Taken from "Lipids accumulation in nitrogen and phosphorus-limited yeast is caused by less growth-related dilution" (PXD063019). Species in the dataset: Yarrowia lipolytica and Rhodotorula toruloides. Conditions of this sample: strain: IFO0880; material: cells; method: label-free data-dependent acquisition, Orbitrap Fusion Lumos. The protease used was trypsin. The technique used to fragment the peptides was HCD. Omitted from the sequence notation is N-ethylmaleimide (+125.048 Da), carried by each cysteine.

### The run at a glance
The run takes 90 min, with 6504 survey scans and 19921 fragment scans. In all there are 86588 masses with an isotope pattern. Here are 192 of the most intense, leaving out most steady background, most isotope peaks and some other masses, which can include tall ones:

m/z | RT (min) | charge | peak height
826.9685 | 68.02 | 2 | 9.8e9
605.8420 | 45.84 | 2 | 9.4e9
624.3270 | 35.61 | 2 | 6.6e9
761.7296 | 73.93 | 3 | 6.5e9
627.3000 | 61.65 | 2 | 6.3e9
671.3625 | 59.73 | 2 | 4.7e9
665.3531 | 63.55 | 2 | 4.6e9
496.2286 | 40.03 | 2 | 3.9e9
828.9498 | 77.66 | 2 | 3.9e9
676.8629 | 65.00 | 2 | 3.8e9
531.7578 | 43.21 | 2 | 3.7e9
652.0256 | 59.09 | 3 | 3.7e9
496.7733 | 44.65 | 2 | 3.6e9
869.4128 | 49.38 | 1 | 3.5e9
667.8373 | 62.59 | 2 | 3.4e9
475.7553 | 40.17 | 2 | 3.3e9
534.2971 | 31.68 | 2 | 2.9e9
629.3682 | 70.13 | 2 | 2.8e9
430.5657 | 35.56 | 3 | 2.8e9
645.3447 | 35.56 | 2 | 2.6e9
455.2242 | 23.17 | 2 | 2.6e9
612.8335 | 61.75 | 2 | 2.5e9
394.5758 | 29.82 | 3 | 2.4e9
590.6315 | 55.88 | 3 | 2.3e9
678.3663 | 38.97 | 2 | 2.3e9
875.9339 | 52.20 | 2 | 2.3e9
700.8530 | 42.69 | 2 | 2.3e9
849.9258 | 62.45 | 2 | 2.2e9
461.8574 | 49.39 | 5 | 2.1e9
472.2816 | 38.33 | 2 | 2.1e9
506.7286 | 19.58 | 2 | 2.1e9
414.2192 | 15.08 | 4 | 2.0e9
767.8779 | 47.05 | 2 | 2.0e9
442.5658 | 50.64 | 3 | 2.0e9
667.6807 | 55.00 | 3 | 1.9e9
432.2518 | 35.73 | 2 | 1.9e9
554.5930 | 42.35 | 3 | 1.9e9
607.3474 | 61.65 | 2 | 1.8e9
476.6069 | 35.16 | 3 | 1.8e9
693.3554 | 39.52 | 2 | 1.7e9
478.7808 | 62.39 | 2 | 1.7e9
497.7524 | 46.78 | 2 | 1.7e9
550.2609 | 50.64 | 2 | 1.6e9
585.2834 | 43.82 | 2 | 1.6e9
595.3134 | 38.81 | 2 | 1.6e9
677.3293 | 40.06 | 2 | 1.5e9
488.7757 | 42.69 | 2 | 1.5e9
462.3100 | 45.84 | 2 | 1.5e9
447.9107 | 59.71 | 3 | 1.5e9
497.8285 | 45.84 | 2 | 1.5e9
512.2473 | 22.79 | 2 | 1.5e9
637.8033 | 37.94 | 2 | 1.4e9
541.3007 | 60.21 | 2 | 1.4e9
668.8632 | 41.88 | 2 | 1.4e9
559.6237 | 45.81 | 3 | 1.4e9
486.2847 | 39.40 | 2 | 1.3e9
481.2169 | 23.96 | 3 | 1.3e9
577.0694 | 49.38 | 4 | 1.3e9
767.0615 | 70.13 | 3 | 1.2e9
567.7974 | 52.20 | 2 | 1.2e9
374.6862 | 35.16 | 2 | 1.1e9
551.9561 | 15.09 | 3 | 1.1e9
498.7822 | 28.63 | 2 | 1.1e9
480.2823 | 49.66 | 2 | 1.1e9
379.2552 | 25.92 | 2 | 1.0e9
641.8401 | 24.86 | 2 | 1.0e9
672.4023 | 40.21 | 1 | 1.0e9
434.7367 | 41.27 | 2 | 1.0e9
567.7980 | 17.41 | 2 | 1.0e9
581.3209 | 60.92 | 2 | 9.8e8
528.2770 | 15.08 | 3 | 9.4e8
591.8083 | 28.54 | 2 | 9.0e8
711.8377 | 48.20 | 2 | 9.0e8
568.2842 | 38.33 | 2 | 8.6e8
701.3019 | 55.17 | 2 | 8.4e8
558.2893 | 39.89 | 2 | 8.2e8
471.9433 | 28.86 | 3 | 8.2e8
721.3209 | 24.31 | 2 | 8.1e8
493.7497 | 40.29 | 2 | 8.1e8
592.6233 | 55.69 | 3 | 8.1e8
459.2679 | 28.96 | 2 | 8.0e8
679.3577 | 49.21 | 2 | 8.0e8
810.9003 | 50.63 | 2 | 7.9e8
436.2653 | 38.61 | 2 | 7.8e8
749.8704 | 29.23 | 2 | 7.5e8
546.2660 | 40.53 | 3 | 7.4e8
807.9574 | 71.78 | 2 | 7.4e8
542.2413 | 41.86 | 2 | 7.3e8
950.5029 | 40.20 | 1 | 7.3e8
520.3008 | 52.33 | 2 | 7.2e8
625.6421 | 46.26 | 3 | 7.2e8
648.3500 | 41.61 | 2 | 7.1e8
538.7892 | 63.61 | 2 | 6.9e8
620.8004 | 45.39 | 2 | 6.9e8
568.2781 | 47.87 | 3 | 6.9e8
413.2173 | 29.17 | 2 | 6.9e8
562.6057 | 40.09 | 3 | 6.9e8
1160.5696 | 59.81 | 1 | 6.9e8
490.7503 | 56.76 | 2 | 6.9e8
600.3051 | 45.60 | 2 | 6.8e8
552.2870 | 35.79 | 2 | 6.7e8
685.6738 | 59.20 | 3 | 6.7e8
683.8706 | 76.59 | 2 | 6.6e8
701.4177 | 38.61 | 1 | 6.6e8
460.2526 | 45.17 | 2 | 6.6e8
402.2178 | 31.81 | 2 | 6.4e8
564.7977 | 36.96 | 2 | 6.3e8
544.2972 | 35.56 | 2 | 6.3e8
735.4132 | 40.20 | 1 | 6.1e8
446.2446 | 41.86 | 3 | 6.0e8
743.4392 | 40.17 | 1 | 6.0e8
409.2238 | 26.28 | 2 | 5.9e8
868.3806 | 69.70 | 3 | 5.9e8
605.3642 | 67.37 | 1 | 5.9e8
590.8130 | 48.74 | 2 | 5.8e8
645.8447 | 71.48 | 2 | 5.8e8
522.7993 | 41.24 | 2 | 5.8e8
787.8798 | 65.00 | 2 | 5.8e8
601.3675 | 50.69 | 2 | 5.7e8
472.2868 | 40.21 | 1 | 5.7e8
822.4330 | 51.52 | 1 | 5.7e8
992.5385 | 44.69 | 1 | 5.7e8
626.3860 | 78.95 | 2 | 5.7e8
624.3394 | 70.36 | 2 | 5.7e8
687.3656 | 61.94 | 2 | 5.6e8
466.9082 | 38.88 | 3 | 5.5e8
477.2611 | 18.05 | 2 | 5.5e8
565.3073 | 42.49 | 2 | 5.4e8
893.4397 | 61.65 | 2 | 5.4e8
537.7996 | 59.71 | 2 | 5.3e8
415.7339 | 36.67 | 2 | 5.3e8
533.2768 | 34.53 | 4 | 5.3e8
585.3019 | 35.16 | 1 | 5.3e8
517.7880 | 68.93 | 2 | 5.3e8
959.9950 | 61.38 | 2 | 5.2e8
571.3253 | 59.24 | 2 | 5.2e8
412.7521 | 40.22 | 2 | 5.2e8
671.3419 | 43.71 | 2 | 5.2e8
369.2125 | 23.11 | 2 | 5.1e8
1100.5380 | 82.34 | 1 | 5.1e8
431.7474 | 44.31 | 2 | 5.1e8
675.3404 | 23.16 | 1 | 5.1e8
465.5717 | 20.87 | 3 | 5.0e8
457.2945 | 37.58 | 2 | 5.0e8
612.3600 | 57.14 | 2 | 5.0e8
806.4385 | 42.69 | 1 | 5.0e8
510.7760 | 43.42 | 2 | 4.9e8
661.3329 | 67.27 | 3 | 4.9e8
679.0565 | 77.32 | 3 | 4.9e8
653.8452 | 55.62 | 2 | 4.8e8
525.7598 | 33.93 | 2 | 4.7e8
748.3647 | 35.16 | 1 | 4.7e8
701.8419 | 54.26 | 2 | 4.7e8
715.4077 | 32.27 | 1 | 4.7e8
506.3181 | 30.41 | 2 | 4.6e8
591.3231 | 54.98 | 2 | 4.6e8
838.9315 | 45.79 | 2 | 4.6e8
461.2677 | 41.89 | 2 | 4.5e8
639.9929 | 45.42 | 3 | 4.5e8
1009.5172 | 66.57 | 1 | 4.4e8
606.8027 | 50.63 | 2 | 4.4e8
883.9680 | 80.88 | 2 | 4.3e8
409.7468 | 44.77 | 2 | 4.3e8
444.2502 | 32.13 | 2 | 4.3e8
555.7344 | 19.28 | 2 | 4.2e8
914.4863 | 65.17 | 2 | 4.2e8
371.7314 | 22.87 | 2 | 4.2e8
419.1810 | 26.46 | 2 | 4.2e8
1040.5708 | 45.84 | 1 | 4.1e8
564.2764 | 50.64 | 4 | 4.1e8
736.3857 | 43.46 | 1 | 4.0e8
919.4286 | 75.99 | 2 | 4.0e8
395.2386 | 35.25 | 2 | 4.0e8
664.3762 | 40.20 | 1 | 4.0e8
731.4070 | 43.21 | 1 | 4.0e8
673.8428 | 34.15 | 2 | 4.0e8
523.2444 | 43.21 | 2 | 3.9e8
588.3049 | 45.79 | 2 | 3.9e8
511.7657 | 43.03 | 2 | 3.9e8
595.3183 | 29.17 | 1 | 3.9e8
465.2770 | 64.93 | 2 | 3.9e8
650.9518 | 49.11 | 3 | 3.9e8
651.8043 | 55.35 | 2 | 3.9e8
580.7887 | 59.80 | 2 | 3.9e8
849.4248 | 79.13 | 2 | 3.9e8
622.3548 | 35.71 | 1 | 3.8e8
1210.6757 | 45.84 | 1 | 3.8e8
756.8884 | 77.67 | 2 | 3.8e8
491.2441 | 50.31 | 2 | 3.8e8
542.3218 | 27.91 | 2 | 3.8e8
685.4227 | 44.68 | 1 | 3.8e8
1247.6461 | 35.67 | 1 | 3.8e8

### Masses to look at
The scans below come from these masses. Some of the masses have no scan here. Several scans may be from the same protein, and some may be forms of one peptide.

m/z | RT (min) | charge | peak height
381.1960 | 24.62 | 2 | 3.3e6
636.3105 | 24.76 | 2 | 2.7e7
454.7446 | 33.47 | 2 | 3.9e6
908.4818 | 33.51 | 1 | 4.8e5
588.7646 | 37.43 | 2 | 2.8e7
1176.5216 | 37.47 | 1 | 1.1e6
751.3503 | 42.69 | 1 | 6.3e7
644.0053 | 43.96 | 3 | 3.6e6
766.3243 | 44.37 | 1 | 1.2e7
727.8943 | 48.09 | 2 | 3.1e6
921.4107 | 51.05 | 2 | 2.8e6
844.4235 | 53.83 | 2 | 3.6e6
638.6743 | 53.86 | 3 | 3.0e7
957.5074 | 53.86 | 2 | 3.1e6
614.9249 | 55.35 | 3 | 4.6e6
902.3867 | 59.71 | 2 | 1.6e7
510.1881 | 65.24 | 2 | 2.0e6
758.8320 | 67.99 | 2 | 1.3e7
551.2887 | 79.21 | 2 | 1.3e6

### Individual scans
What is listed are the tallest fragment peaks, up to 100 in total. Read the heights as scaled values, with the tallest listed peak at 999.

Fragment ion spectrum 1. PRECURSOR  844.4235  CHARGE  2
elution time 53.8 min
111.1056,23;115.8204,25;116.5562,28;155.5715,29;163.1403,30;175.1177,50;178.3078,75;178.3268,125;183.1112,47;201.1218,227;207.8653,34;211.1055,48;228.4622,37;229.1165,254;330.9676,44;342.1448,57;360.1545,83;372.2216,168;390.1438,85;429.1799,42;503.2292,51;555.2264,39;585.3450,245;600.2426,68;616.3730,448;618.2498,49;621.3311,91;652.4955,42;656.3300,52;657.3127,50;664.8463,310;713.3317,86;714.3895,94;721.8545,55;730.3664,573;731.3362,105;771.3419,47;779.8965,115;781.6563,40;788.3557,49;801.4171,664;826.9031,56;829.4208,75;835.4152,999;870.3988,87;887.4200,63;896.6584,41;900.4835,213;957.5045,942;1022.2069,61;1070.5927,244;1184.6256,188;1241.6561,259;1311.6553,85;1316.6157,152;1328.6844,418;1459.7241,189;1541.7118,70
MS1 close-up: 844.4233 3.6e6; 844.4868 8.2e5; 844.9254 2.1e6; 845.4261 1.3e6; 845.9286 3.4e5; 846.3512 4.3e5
Peak assignments: 201.1218 -> a2+; 211.1055 -> b2-H2O+; 229.1165 -> b2+; 342.1448 -> b3-H2O+; 360.1545 -> b3+; 372.2216 -> y3+; 390.1438 -> int. MSGN; 429.1799 -> b4-H2O+; 585.3450 -> y5+; 600.2426 -> b6-H2O+; 618.2498 -> b6+; 621.3311 -> y12++; 656.3300 -> y13-NH3++; 664.8463 -> y13++; 713.3317 -> b7-H2O+; 714.3895 -> y6+; 721.8545 -> y14-NH3++; 730.3664 -> y14++; 731.3362 -> b7+; 779.8965 -> y15++; 788.3557 -> b8+; 801.4171 -> y7+; 835.4152 -> p-H2O++; 870.3988 -> b9-NH3+; 887.4200 -> b9+; 900.4835 -> y8+; 957.5045 -> y9+; 1070.5927 -> y10+; 1184.6256 -> y11+; 1241.6561 -> y12+; 1311.6553 -> y13-NH3+; 1316.6157 -> b13+; 1328.6844 -> y13+; 1459.7241 -> y14+; 1541.7118 -> b15+
Peptide call: EVMSGNLGVSEGRPQK
Probability: 99%
Next best: none

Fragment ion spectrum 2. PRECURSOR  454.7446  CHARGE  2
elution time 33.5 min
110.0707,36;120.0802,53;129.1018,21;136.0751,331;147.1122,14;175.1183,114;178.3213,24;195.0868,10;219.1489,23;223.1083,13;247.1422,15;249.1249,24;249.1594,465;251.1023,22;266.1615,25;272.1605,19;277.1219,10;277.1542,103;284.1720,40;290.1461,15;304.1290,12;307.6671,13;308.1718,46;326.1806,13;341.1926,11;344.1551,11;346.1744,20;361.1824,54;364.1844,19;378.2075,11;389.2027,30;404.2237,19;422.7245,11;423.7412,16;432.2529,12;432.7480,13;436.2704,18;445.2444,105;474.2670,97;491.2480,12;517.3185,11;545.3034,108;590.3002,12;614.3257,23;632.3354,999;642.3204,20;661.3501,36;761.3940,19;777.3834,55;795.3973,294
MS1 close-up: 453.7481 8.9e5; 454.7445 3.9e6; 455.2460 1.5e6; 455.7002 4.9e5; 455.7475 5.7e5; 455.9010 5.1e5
Peak assignments: 136.0751 -> immonium Y; 175.1183 -> y1+; 223.1083 -> int. YS-CO; 249.1594 -> a2+; 251.1023 -> int. YS; 272.1605 -> int. SAL; 277.1542 -> b2+; 290.1461 -> y2+; 307.6671 -> y6-H2O++; 344.1551 -> y3-NH3+; 346.1744 -> b3-H2O+; 361.1824 -> y3+; 364.1844 -> b3+; 474.2670 -> y4+; 545.3034 -> y5+; 614.3257 -> y6-H2O+; 632.3354 -> y6+; 777.3834 -> y7-H2O+; 795.3973 -> y7+
Peptide call: IYSALADR
Probability: 99%
Next best: none

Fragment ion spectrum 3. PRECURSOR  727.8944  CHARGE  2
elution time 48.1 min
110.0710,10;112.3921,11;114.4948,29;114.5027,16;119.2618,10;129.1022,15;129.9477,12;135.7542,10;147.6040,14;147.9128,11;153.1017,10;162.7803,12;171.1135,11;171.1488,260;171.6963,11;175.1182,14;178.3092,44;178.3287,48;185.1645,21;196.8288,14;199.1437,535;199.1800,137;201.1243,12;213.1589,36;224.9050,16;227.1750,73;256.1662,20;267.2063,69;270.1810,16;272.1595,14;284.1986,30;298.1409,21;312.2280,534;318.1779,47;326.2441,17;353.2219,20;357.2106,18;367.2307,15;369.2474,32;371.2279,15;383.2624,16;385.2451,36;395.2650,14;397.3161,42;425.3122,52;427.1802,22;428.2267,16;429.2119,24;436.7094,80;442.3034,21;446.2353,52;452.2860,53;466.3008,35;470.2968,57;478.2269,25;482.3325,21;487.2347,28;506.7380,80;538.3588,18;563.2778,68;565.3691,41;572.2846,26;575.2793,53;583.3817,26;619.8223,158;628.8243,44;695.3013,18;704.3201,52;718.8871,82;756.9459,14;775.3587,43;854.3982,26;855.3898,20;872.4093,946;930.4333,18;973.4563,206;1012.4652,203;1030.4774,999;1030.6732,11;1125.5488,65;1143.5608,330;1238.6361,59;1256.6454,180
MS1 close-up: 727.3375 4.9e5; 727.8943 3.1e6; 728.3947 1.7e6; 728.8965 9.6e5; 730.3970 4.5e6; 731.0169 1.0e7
Peak assignments: 129.1022 -> y1-H2O+; 171.1135 -> int. IG; 171.1488 -> a2+; 185.1645 -> int. VL-CO; 199.1437 -> b2+; 199.1800 -> int. LI-CO; 213.1589 -> int. VL; 227.1750 -> int. LI; 272.1595 -> int. IGT; 284.1986 -> int. LIG; 298.1409 -> int. PAE; 312.2280 -> b3+; 318.1779 -> y4+; 326.2441 -> int. VLI; 383.2624 -> int. VLIG; 385.2451 -> int. LIGT; 397.3161 -> a4+; 425.3122 -> b4+; 427.1802 -> int. PAEE; 429.2119 -> y5-NH3+; 436.7094 -> y9++; 446.2353 -> y5+; 478.2269 -> y10-H2O++; 482.3325 -> b5+; 487.2347 -> y10++; 506.7380 -> y11-H2O++; 563.2778 -> y12-H2O++; 565.3691 -> b6-H2O+; 572.2846 -> y12++; 575.2793 -> y6+; 583.3817 -> b6+; 619.8223 -> y13-H2O++; 628.8243 -> y13++; 704.3201 -> y7+; 718.8871 -> p-H2O++; 775.3587 -> y8+; 854.3982 -> y9-H2O+; 855.3898 -> y9-NH3+; 872.4093 -> y9+; 973.4563 -> y10+; 1012.4652 -> y11-H2O+; 1030.4774 -> y11+; 1125.5488 -> y12-H2O+; 1143.5608 -> y12+; 1238.6361 -> y13-H2O+; 1256.6454 -> y13+
Peptide call: VVLIGTPAEEQGGGK
Probability: 99%
Next best: none

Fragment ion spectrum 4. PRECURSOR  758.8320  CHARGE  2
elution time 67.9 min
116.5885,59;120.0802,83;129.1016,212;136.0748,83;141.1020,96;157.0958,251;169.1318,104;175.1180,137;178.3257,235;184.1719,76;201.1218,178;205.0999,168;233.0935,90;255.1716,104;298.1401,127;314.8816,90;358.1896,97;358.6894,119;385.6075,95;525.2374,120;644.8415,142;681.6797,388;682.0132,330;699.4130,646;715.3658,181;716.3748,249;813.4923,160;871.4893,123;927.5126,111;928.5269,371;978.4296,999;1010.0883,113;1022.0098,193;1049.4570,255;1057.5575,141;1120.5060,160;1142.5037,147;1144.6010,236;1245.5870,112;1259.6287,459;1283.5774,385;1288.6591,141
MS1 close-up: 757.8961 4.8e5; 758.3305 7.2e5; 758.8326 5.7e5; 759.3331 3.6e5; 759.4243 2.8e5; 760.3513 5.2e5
Peak assignments: 120.0802 -> immonium F; 136.0748 -> immonium Y; 175.1180 -> y1+; 205.0999 -> a2+; 233.0935 -> b2+; 525.2374 -> y8++; 978.4296 -> y7+; 1049.4570 -> y8+; 1120.5060 -> y9+; 1283.5774 -> y10+
Peptide call: TMYAAPDFEEWR picked at isotope +1
Probability: 85%
Next best: anything else (15%)

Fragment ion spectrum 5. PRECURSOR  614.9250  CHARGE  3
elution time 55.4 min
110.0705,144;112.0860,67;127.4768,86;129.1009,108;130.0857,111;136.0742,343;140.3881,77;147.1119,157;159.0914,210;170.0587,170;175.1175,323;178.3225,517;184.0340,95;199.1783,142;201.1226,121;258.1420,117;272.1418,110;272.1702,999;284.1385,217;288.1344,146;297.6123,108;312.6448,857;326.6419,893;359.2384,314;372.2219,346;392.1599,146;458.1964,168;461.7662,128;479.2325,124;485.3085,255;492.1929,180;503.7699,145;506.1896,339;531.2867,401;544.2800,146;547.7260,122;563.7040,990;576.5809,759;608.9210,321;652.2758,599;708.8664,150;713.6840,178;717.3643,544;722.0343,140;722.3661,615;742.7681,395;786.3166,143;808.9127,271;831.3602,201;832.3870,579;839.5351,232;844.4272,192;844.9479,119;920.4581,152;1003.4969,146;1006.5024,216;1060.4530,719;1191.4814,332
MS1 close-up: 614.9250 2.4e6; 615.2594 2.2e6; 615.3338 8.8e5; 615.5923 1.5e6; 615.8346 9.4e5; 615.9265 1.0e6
Peak assignments: 110.0705 -> immonium H; 112.0860 -> immonium R-NH3; 159.0914 -> immonium W; 175.1175 -> y1+; 326.6419 -> b6++; 359.2384 -> y3+; 392.1599 -> b7++; 458.1964 -> b4+; 506.1896 -> b8++; 531.2867 -> y5+; 563.7040 -> b9++; 576.5809 -> y14+++; 608.9210 -> p-H2O+++; 652.2758 -> b6+; 717.3643 -> y6+; 742.7681 -> b12++; 786.3166 -> y13++; 832.3870 -> y7+; 1060.4530 -> y8+; 1191.4814 -> y9+
Peptide call: DRGEGHMCDWGDAIR
Probability: 99%
Next best: none

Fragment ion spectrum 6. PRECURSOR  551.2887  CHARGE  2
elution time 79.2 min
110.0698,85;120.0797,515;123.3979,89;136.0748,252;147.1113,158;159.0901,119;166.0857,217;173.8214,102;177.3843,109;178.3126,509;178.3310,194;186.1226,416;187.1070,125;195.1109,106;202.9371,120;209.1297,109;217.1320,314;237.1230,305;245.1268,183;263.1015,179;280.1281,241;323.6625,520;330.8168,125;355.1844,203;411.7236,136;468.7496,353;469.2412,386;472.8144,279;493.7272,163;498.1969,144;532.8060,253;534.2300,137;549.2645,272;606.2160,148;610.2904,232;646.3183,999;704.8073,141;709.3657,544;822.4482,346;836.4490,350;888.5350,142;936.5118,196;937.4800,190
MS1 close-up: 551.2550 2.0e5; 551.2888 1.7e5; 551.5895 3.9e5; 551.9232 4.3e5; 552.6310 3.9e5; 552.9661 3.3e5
Peak assignments: no ion series assigned
Peptide call: no confident match

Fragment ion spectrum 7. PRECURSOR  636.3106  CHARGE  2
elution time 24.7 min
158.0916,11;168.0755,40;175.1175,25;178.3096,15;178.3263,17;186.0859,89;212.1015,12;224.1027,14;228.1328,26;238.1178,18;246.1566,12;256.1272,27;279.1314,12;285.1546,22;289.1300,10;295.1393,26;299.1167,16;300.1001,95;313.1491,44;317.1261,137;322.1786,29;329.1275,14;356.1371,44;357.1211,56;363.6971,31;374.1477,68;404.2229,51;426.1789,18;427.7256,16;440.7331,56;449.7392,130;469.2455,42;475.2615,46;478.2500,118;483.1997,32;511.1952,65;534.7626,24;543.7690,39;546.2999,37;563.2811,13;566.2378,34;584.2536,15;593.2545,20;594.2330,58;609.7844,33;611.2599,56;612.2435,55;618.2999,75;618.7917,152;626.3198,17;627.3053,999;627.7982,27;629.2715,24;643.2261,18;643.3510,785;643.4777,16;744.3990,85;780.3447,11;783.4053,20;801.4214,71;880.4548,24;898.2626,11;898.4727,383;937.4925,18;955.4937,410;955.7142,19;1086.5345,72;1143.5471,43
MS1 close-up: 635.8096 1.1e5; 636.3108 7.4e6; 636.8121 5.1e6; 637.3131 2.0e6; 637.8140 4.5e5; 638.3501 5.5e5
Peak assignments: 158.0916 -> a2+; 168.0755 -> b2-H2O+; 175.1175 -> y1+; 186.0859 -> b2+; 212.1015 -> int. GPG; 238.1178 -> int. PGT-H2O; 246.1566 -> y2+; 256.1272 -> int. PGT; 289.1300 -> a3+; 299.1167 -> b3-H2O+; 300.1001 -> b3-NH3+; 313.1491 -> int. GPGT; 317.1261 -> b3+; 322.1786 -> y7++; 356.1371 -> b4-H2O+; 357.1211 -> b4-NH3+; 363.6971 -> y8-H2O++; 374.1477 -> b4+; 404.2229 -> y4+; 440.7331 -> y10-H2O++; 449.7392 -> y10++; 469.2455 -> y11-H2O++; 475.2615 -> y5+; 478.2500 -> y11++; 511.1952 -> b6-NH3+; 534.7626 -> y12-H2O++; 543.7690 -> y12++; 546.2999 -> y6+; 563.2811 -> y13-H2O++; 611.2599 -> b7-H2O+; 612.2435 -> b7-NH3+; 626.3198 -> y7-NH3+; 627.3053 -> p-H2O++; 627.7982 -> p-NH3++; 629.2715 -> b7+; 643.3510 -> y7+; 744.3990 -> y8+; 783.4053 -> y9-H2O+; 801.4214 -> y9+; 880.4548 -> y10-H2O+; 898.4727 -> y10+; 937.4925 -> y11-H2O+; 955.4937 -> y11+; 1086.5345 -> y12+; 1143.5471 -> y13+
Peptide call: QGMGPGTPAAGTAR
Probability: 99%
Next best: none

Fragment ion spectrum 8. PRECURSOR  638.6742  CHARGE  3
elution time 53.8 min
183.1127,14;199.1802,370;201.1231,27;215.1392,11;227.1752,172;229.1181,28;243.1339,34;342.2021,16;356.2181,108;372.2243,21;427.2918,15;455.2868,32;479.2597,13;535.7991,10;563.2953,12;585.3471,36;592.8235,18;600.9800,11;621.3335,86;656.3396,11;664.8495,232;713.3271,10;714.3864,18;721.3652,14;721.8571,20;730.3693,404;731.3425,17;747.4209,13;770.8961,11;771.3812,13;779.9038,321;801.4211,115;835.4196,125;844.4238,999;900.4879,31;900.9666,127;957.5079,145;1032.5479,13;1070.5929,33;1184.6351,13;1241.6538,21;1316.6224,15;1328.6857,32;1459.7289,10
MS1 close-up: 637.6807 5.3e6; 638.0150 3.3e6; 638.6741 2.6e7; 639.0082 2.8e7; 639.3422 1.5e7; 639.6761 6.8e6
Compared with scan 1, this peptide measures about 226.17 Da heavier. Shared peaks include that scan's y10+, y11+, y12+, y12++, y13+, y13++, y14+ and y15++. Moved by the same mass: scan 1's b2+ to 455.2868 (b4+ here), b6+ to 844.4238 (b8+ here), b7+ to 957.5079 (b9+ here).
Peak assignments: 199.1802 -> a2+; 201.1231 -> int. EV-CO; 215.1392 -> int. IE-CO; 227.1752 -> b2+; 229.1181 -> int. EV; 243.1339 -> int. IE; 342.2021 -> int. IEV; 356.2181 -> b3+; 372.2243 -> y3+; 427.2918 -> a4+; 455.2868 -> b4+; 479.2597 -> y9++; 535.7991 -> y10++; 585.3471 -> y5+; 592.8235 -> y11++; 600.9800 -> y17+++; 621.3335 -> y12++; 656.3396 -> y13-NH3++; 664.8495 -> y13++; 714.3864 -> y6+; 721.3652 -> y14-H2O++; 721.8571 -> y14-NH3++; 770.8961 -> y15-H2O++; 779.9038 -> y15++; 801.4211 -> y7+; 835.4196 -> y16-H2O++; 844.4238 -> b8+; 900.4879 -> y8+; 900.9666 -> y17++; 957.5079 -> b9+; 1070.5929 -> y10+; 1184.6351 -> y11+; 1241.6538 -> y12+; 1328.6857 -> y13+; 1459.7289 -> y14+
Peptide call: IIEVMSGNLGVSEGRPQK
Probability: 99%
Next best: none

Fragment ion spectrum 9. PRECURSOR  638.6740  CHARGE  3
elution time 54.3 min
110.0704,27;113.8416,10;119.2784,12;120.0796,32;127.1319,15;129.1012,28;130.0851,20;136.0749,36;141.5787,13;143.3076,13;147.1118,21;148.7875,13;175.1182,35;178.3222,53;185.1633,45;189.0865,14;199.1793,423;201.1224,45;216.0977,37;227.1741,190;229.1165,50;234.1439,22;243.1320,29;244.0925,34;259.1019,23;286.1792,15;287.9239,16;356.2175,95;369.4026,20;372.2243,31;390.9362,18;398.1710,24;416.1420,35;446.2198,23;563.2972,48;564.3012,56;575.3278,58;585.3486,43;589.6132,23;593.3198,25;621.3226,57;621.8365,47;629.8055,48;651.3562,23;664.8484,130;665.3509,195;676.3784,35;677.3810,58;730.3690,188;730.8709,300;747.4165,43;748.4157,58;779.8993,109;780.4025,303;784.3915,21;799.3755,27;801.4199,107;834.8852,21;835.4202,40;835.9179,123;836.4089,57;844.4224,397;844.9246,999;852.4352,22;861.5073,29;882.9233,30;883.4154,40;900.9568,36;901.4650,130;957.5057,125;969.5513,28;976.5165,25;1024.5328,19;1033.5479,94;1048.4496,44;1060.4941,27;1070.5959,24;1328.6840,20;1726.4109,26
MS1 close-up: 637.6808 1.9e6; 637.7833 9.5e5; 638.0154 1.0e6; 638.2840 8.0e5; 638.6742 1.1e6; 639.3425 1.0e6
Same precursor as scan 8. The peaks in common include scan 8's y5+, y7+, y10+, y12++, y13+, y13++, y15++ and y17++.
Peak assignments: 129.1012 -> y1-H2O+; 130.0851 -> y1-NH3+; 147.1118 -> y1+; 199.1793 -> a2+; 227.1741 -> b2+; 259.1019 -> int. SGN; 356.2175 -> b3+; 372.2243 -> y3+; 585.3486 -> y5+; 621.3226 -> y12++; 664.8484 -> y13++; 665.3509 -> y13++ 13C; 730.3690 -> b7+; 779.8993 -> y15++; 784.3915 -> y7-NH3+; 801.4199 -> y7+; 835.4202 -> y16-H2O++; 835.9179 -> y16-NH3++; 844.4224 -> b8+; 900.9568 -> y17++; 957.5057 -> b9+; 1070.5959 -> y10+; 1328.6840 -> y13+
Peptide call: IIEVMSGNLGVSEGRPQK
Probability: 99%
Next best: none

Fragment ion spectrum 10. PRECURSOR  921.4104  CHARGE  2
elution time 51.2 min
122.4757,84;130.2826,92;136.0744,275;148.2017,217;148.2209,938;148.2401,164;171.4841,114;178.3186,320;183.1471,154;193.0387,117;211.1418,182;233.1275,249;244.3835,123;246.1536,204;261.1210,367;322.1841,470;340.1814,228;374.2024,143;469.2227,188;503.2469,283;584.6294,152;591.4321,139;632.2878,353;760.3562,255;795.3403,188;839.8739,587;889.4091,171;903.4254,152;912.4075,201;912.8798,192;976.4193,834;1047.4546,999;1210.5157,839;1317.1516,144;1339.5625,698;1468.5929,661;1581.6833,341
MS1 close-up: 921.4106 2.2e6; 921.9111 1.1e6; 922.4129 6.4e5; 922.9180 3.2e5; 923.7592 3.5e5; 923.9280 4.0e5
Peak assignments: 136.0744 -> immonium Y; 183.1471 -> int. PL-CO; 211.1418 -> int. PL; 233.1275 -> a2+; 246.1536 -> y2+; 261.1210 -> b2+; 340.1814 -> int. PLE; 374.2024 -> b3+; 469.2227 -> int. PLEE; 503.2469 -> b4+; 632.2878 -> b5+; 760.3562 -> y7+; 795.3403 -> b6+; 839.8739 -> y15++; 889.4091 -> y8+; 912.4075 -> p-H2O++; 912.8798 -> p-NH3++; 976.4193 -> y9+; 1047.4546 -> y10+; 1210.5157 -> y11+; 1339.5625 -> y12+; 1468.5929 -> y13+; 1581.6833 -> y14+
Peptide call: YPLEEYASENAEAEAR
Probability: 99%
Next best: none

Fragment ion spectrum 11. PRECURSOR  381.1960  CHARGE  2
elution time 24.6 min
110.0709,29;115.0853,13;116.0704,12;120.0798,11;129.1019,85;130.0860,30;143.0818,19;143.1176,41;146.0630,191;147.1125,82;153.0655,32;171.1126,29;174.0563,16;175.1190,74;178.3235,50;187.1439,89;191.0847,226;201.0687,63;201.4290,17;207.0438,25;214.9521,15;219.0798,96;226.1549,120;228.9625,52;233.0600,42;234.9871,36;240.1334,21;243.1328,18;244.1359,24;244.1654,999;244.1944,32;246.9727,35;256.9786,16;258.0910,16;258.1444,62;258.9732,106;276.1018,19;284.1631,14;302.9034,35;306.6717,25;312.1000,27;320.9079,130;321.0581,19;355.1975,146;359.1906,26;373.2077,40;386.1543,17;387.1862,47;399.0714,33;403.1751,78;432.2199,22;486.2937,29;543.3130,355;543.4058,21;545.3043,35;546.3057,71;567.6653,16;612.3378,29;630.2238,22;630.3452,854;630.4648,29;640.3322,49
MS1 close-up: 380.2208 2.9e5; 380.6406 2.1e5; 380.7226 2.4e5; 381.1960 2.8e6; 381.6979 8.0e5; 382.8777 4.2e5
Peak assignments: 129.1019 -> y1-H2O+; 130.0860 -> y1-NH3+; 143.1176 -> int. GL-CO; 147.1125 -> y1+; 171.1126 -> int. GL; 191.0847 -> a2+; 201.0687 -> b2-H2O+; 219.0798 -> b2+; 226.1549 -> y2-H2O+; 240.1334 -> int. SGL-H2O; 243.1328 -> int. LE; 244.1654 -> y2+; 258.0910 -> b3-H2O+; 258.1444 -> int. SGL; 276.1018 -> b3+; 306.6717 -> y6-H2O++; 355.1975 -> y3-H2O+; 373.2077 -> y3+; 387.1862 -> int. SGLE; 486.2937 -> y4+; 543.3130 -> y5+; 612.3378 -> y6-H2O+; 630.3452 -> y6+
Peptide call: MSGLEPK
Probability: 99%
Next best: none

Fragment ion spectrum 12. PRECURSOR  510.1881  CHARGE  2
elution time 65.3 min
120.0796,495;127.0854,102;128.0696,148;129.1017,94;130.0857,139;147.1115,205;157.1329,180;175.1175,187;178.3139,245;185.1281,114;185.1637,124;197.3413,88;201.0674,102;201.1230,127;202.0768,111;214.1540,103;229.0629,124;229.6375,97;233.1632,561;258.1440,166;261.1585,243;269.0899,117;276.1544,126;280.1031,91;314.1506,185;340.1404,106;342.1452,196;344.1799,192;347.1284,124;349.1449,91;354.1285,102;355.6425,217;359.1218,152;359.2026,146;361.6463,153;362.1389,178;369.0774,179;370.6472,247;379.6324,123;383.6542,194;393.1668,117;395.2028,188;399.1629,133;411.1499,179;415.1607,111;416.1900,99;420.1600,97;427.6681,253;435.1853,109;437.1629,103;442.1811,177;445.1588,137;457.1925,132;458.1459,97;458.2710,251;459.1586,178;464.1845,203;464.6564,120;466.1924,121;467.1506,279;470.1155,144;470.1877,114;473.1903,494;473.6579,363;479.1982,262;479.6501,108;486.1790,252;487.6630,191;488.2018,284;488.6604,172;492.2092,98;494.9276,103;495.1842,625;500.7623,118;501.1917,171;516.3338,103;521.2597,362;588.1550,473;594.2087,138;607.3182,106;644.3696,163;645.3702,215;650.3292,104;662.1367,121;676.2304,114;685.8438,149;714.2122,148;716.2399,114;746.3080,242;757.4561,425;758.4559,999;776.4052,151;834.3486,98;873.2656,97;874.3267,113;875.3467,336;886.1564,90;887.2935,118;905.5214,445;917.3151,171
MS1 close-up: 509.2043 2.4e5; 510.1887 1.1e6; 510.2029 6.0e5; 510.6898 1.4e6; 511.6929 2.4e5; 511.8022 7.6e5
Peak assignments: no ion series assigned
Peptide call: no confident match

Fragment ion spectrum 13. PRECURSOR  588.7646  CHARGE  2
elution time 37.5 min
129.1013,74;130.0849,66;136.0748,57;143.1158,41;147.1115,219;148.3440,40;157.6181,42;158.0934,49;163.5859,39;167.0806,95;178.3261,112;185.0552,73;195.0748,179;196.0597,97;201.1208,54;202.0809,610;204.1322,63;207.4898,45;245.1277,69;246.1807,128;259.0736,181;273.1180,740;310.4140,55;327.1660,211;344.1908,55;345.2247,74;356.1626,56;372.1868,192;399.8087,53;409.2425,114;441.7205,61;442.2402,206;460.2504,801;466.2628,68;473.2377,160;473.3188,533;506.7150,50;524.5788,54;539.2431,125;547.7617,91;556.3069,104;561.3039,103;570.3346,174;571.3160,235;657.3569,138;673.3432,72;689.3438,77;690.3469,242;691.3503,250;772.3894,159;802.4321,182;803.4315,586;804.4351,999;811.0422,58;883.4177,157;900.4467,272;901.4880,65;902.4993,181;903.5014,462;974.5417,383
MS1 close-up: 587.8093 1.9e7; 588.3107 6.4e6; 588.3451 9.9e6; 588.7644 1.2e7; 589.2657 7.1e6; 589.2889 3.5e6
Peak assignments: 129.1013 -> y1-H2O+; 130.0849 -> y1-NH3+; 136.0748 -> immonium Y; 147.1115 -> y1+; 246.1807 -> y2+; 259.0736 -> b2-H2O+; 409.2425 -> y3+; 441.7205 -> y7-H2O++; 556.3069 -> y4+; 657.3569 -> y5+; 772.3894 -> y6+; 883.4177 -> y7-NH3+; 900.4467 -> y7+
Peptide call: EM[+15.9949]QDTFYVK
Probability: 99%
Next best: none

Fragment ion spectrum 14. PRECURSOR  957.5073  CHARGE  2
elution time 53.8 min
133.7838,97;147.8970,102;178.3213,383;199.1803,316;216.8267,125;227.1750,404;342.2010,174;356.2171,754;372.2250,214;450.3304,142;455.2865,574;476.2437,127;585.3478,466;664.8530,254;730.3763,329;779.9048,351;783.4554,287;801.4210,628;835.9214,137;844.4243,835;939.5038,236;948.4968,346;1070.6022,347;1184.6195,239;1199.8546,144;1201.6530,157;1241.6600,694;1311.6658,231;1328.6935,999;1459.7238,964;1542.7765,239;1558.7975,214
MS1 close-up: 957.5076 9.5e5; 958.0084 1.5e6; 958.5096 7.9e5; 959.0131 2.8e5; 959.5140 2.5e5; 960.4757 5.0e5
Same neutral mass as scan 9, at another charge. Recurring here: that scan's b8+, y3+, y5+, y7+, y10+, y13+, y13++ and y15++.
Peak assignments: 199.1803 -> a2+; 227.1750 -> b2+; 342.2010 -> int. IEV; 356.2171 -> b3+; 372.2250 -> y3+; 455.2865 -> b4+; 585.3478 -> y5+; 664.8530 -> y13++; 730.3763 -> b7+; 779.9048 -> y15++; 801.4210 -> y7+; 835.9214 -> y16-NH3++; 844.4243 -> b8+; 939.5038 -> b9-H2O+; 948.4968 -> p-H2O++; 1070.6022 -> y10+; 1241.6600 -> y12+; 1311.6658 -> b13-H2O+; 1328.6935 -> y13+; 1459.7238 -> y14+; 1542.7765 -> b15+; 1558.7975 -> y15+
Peptide call: IIEVMSGNLGVSEGRPQK
Probability: 99%
Next best: none

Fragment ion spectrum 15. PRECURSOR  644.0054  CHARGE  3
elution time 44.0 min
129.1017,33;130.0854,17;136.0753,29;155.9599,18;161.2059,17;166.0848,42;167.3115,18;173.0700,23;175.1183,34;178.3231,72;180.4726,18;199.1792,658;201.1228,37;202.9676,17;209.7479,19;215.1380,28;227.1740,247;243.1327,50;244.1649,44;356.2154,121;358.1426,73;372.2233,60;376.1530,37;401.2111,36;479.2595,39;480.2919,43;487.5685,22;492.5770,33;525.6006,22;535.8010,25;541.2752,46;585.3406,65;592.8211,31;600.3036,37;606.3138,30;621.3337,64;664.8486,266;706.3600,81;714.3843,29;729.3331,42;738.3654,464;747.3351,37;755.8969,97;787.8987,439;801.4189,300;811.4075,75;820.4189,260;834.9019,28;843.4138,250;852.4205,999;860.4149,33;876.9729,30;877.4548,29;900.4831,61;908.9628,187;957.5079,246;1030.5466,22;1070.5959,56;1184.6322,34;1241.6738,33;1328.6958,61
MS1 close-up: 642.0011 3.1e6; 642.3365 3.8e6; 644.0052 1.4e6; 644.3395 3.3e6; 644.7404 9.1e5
Relative to scan 8, the neutral mass is about 15.99 Da heavier. The peaks in common include that scan's y10+, y10++, y11+, y11++, y12+, y12++, y13+ and y13++. Moved by the same mass, divided by the ion's charge: scan 8's b8+ to 860.4149, y15++ to 787.8987, y17++ to 908.9628, y17+++ to 606.3138.
Peak assignments: 129.1017 -> y1-H2O+; 130.0854 -> y1-NH3+; 199.1792 -> a2+; 215.1380 -> int. IE-CO; 227.1740 -> b2+; 243.1327 -> int. IE; 356.2154 -> b3+; 358.1426 -> int. EVM[+15.9949]-H2O; 372.2233 -> y3+; 376.1530 -> int. EVM[+15.9949]; 401.2111 -> y7++; 479.2595 -> y9++; 525.6006 -> y15+++; 535.8010 -> y10++; 585.3406 -> y5+; 592.8211 -> y11++; 606.3138 -> y17+++; 621.3337 -> y12++; 664.8486 -> y13++; 714.3843 -> y6+; 738.3654 -> y14++; 755.8969 -> y15-CH4SO++; 787.8987 -> y15++; 801.4189 -> y7+; 820.4189 -> y16-CH4SO++; 843.4138 -> y16-H2O++; 852.4205 -> y16++; 860.4149 -> b8+; 900.4831 -> y8+; 908.9628 -> y17++; 957.5079 -> y9+; 1070.5959 -> y10+; 1184.6322 -> y11+; 1241.6738 -> y12+; 1328.6958 -> y13+
Peptide call: IIEVM[+15.9949]SGNLGVSEGRPQK
Probability: 99%
Next best: none

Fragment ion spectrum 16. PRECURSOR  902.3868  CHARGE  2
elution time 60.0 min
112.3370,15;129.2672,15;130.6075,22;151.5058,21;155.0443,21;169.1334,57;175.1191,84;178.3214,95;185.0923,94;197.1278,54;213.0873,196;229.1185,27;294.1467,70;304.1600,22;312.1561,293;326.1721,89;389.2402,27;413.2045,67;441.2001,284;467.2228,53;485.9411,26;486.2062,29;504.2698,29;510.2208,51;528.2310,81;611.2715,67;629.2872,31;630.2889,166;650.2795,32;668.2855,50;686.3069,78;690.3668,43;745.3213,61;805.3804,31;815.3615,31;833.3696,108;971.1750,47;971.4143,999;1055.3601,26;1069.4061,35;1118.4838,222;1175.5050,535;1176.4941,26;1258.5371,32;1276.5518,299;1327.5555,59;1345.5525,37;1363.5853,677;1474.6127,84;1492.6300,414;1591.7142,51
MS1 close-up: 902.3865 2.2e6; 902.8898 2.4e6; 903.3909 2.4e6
Peak assignments: 169.1334 -> int. PV-CO; 175.1191 -> y1+; 185.0923 -> a2+; 197.1278 -> int. PV; 213.0873 -> b2+; 229.1185 -> int. VE; 294.1467 -> b3-H2O+; 304.1600 -> y2+; 312.1561 -> b3+; 326.1721 -> int. PVE; 413.2045 -> a4+; 441.2001 -> b4+; 467.2228 -> y3+; 486.2062 -> y7++; 510.2208 -> b5-H2O+; 528.2310 -> b5+; 611.2715 -> b6-H2O+; 629.2872 -> b6+; 630.2889 -> y4+; 668.2855 -> b7-H2O+; 686.3069 -> b7+; 745.3213 -> y5+; 805.3804 -> a8+; 815.3615 -> b8-H2O+; 833.3696 -> b8+; 971.4143 -> y7+; 1118.4838 -> y8+; 1175.5050 -> y9+; 1258.5371 -> y10-H2O+; 1276.5518 -> y10+; 1363.5853 -> y11+; 1474.6127 -> y12-H2O+; 1492.6300 -> y12+
Peptide call: DPVESTGFPEDYYER
Probability: 99%
Next best: none

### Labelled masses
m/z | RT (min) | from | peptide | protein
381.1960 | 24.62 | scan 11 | MSGLEPK | Nucleoporin nup189 (A0A0K3CTW7)
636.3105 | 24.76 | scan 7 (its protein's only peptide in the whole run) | QGMGPGTPAAGTAR | Proteophosphoglycan ppg4 (A0A0K3C6G3) (rests on one peptide)
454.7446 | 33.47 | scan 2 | IYSALADR | Nucleoporin nup189 (A0A0K3CTW7)
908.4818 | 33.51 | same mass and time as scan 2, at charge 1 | IYSALADR | Nucleoporin nup189 (A0A0K3CTW7)
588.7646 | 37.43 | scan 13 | EM[+15.9949]QDTFYVK | phenylalanine--tRNA ligase (A0A0K3CE56)
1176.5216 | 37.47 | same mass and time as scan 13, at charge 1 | EM[+15.9949]QDTFYVK | phenylalanine--tRNA ligase (A0A0K3CE56)
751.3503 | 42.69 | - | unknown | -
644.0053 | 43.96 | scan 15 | IIEVM[+15.9949]SGNLGVSEGRPQK | Nucleoporin nup189 (A0A0K3CTW7)
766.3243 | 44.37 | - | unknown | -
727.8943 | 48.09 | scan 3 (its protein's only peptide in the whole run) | VVLIGTPAEEQGGGK | Aminoacylase 1-like protein 2 (A0A0K3CDC0) (rests on one peptide)
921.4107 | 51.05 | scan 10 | YPLEEYASENAEAEAR | 4-aminobutyrate aminotransferase (A0A0K3CHQ2)
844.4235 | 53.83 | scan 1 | EVMSGNLGVSEGRPQK | Nucleoporin nup189 (A0A0K3CTW7)
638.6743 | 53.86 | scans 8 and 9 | IIEVMSGNLGVSEGRPQK | Nucleoporin nup189 (A0A0K3CTW7)
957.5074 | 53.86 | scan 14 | IIEVMSGNLGVSEGRPQK | Nucleoporin nup189 (A0A0K3CTW7)
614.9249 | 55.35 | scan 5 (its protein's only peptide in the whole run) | DRGEGHMCDWGDAIR | Xylanolytic transcriptional activator regulatory domain-containing protein (A0A2T0A708) (rests on one peptide)
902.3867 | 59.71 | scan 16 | DPVESTGFPEDYYER | phenylalanine--tRNA ligase (A0A0K3CE56)
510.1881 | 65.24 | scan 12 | unknown | -
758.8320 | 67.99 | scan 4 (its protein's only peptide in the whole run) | TMYAAPDFEEWR picked at isotope +1 | Xylanolytic transcriptional activator regulatory domain-containing protein (A0A2T0A708) (rests on one peptide)
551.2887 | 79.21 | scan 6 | unknown | -

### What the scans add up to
- Scans 1, 2, 8, 9, 11, 14 and 15: 4 peptides of Nucleoporin nup189 (FGENESH: predicted gene_14.92, A0A0K3CTW7). These scans cover residues 171-177, 525-542 and 777-784 of its 982 residues.
- Scans 4 and 5: 2 peptides of Xylanolytic transcriptional activator regulatory domain-containing protein (AAT19DRAFT_15352, A0A2T0A708). These scans cover residues 76-90 and 663-674 of its 696 residues.
- Scans 13 and 16: 2 peptides of phenylalanine--tRNA ligase (FGENESH: predicted gene_2.491, A0A0K3CE56). These scans cover residues 300-323 of its 524 residues.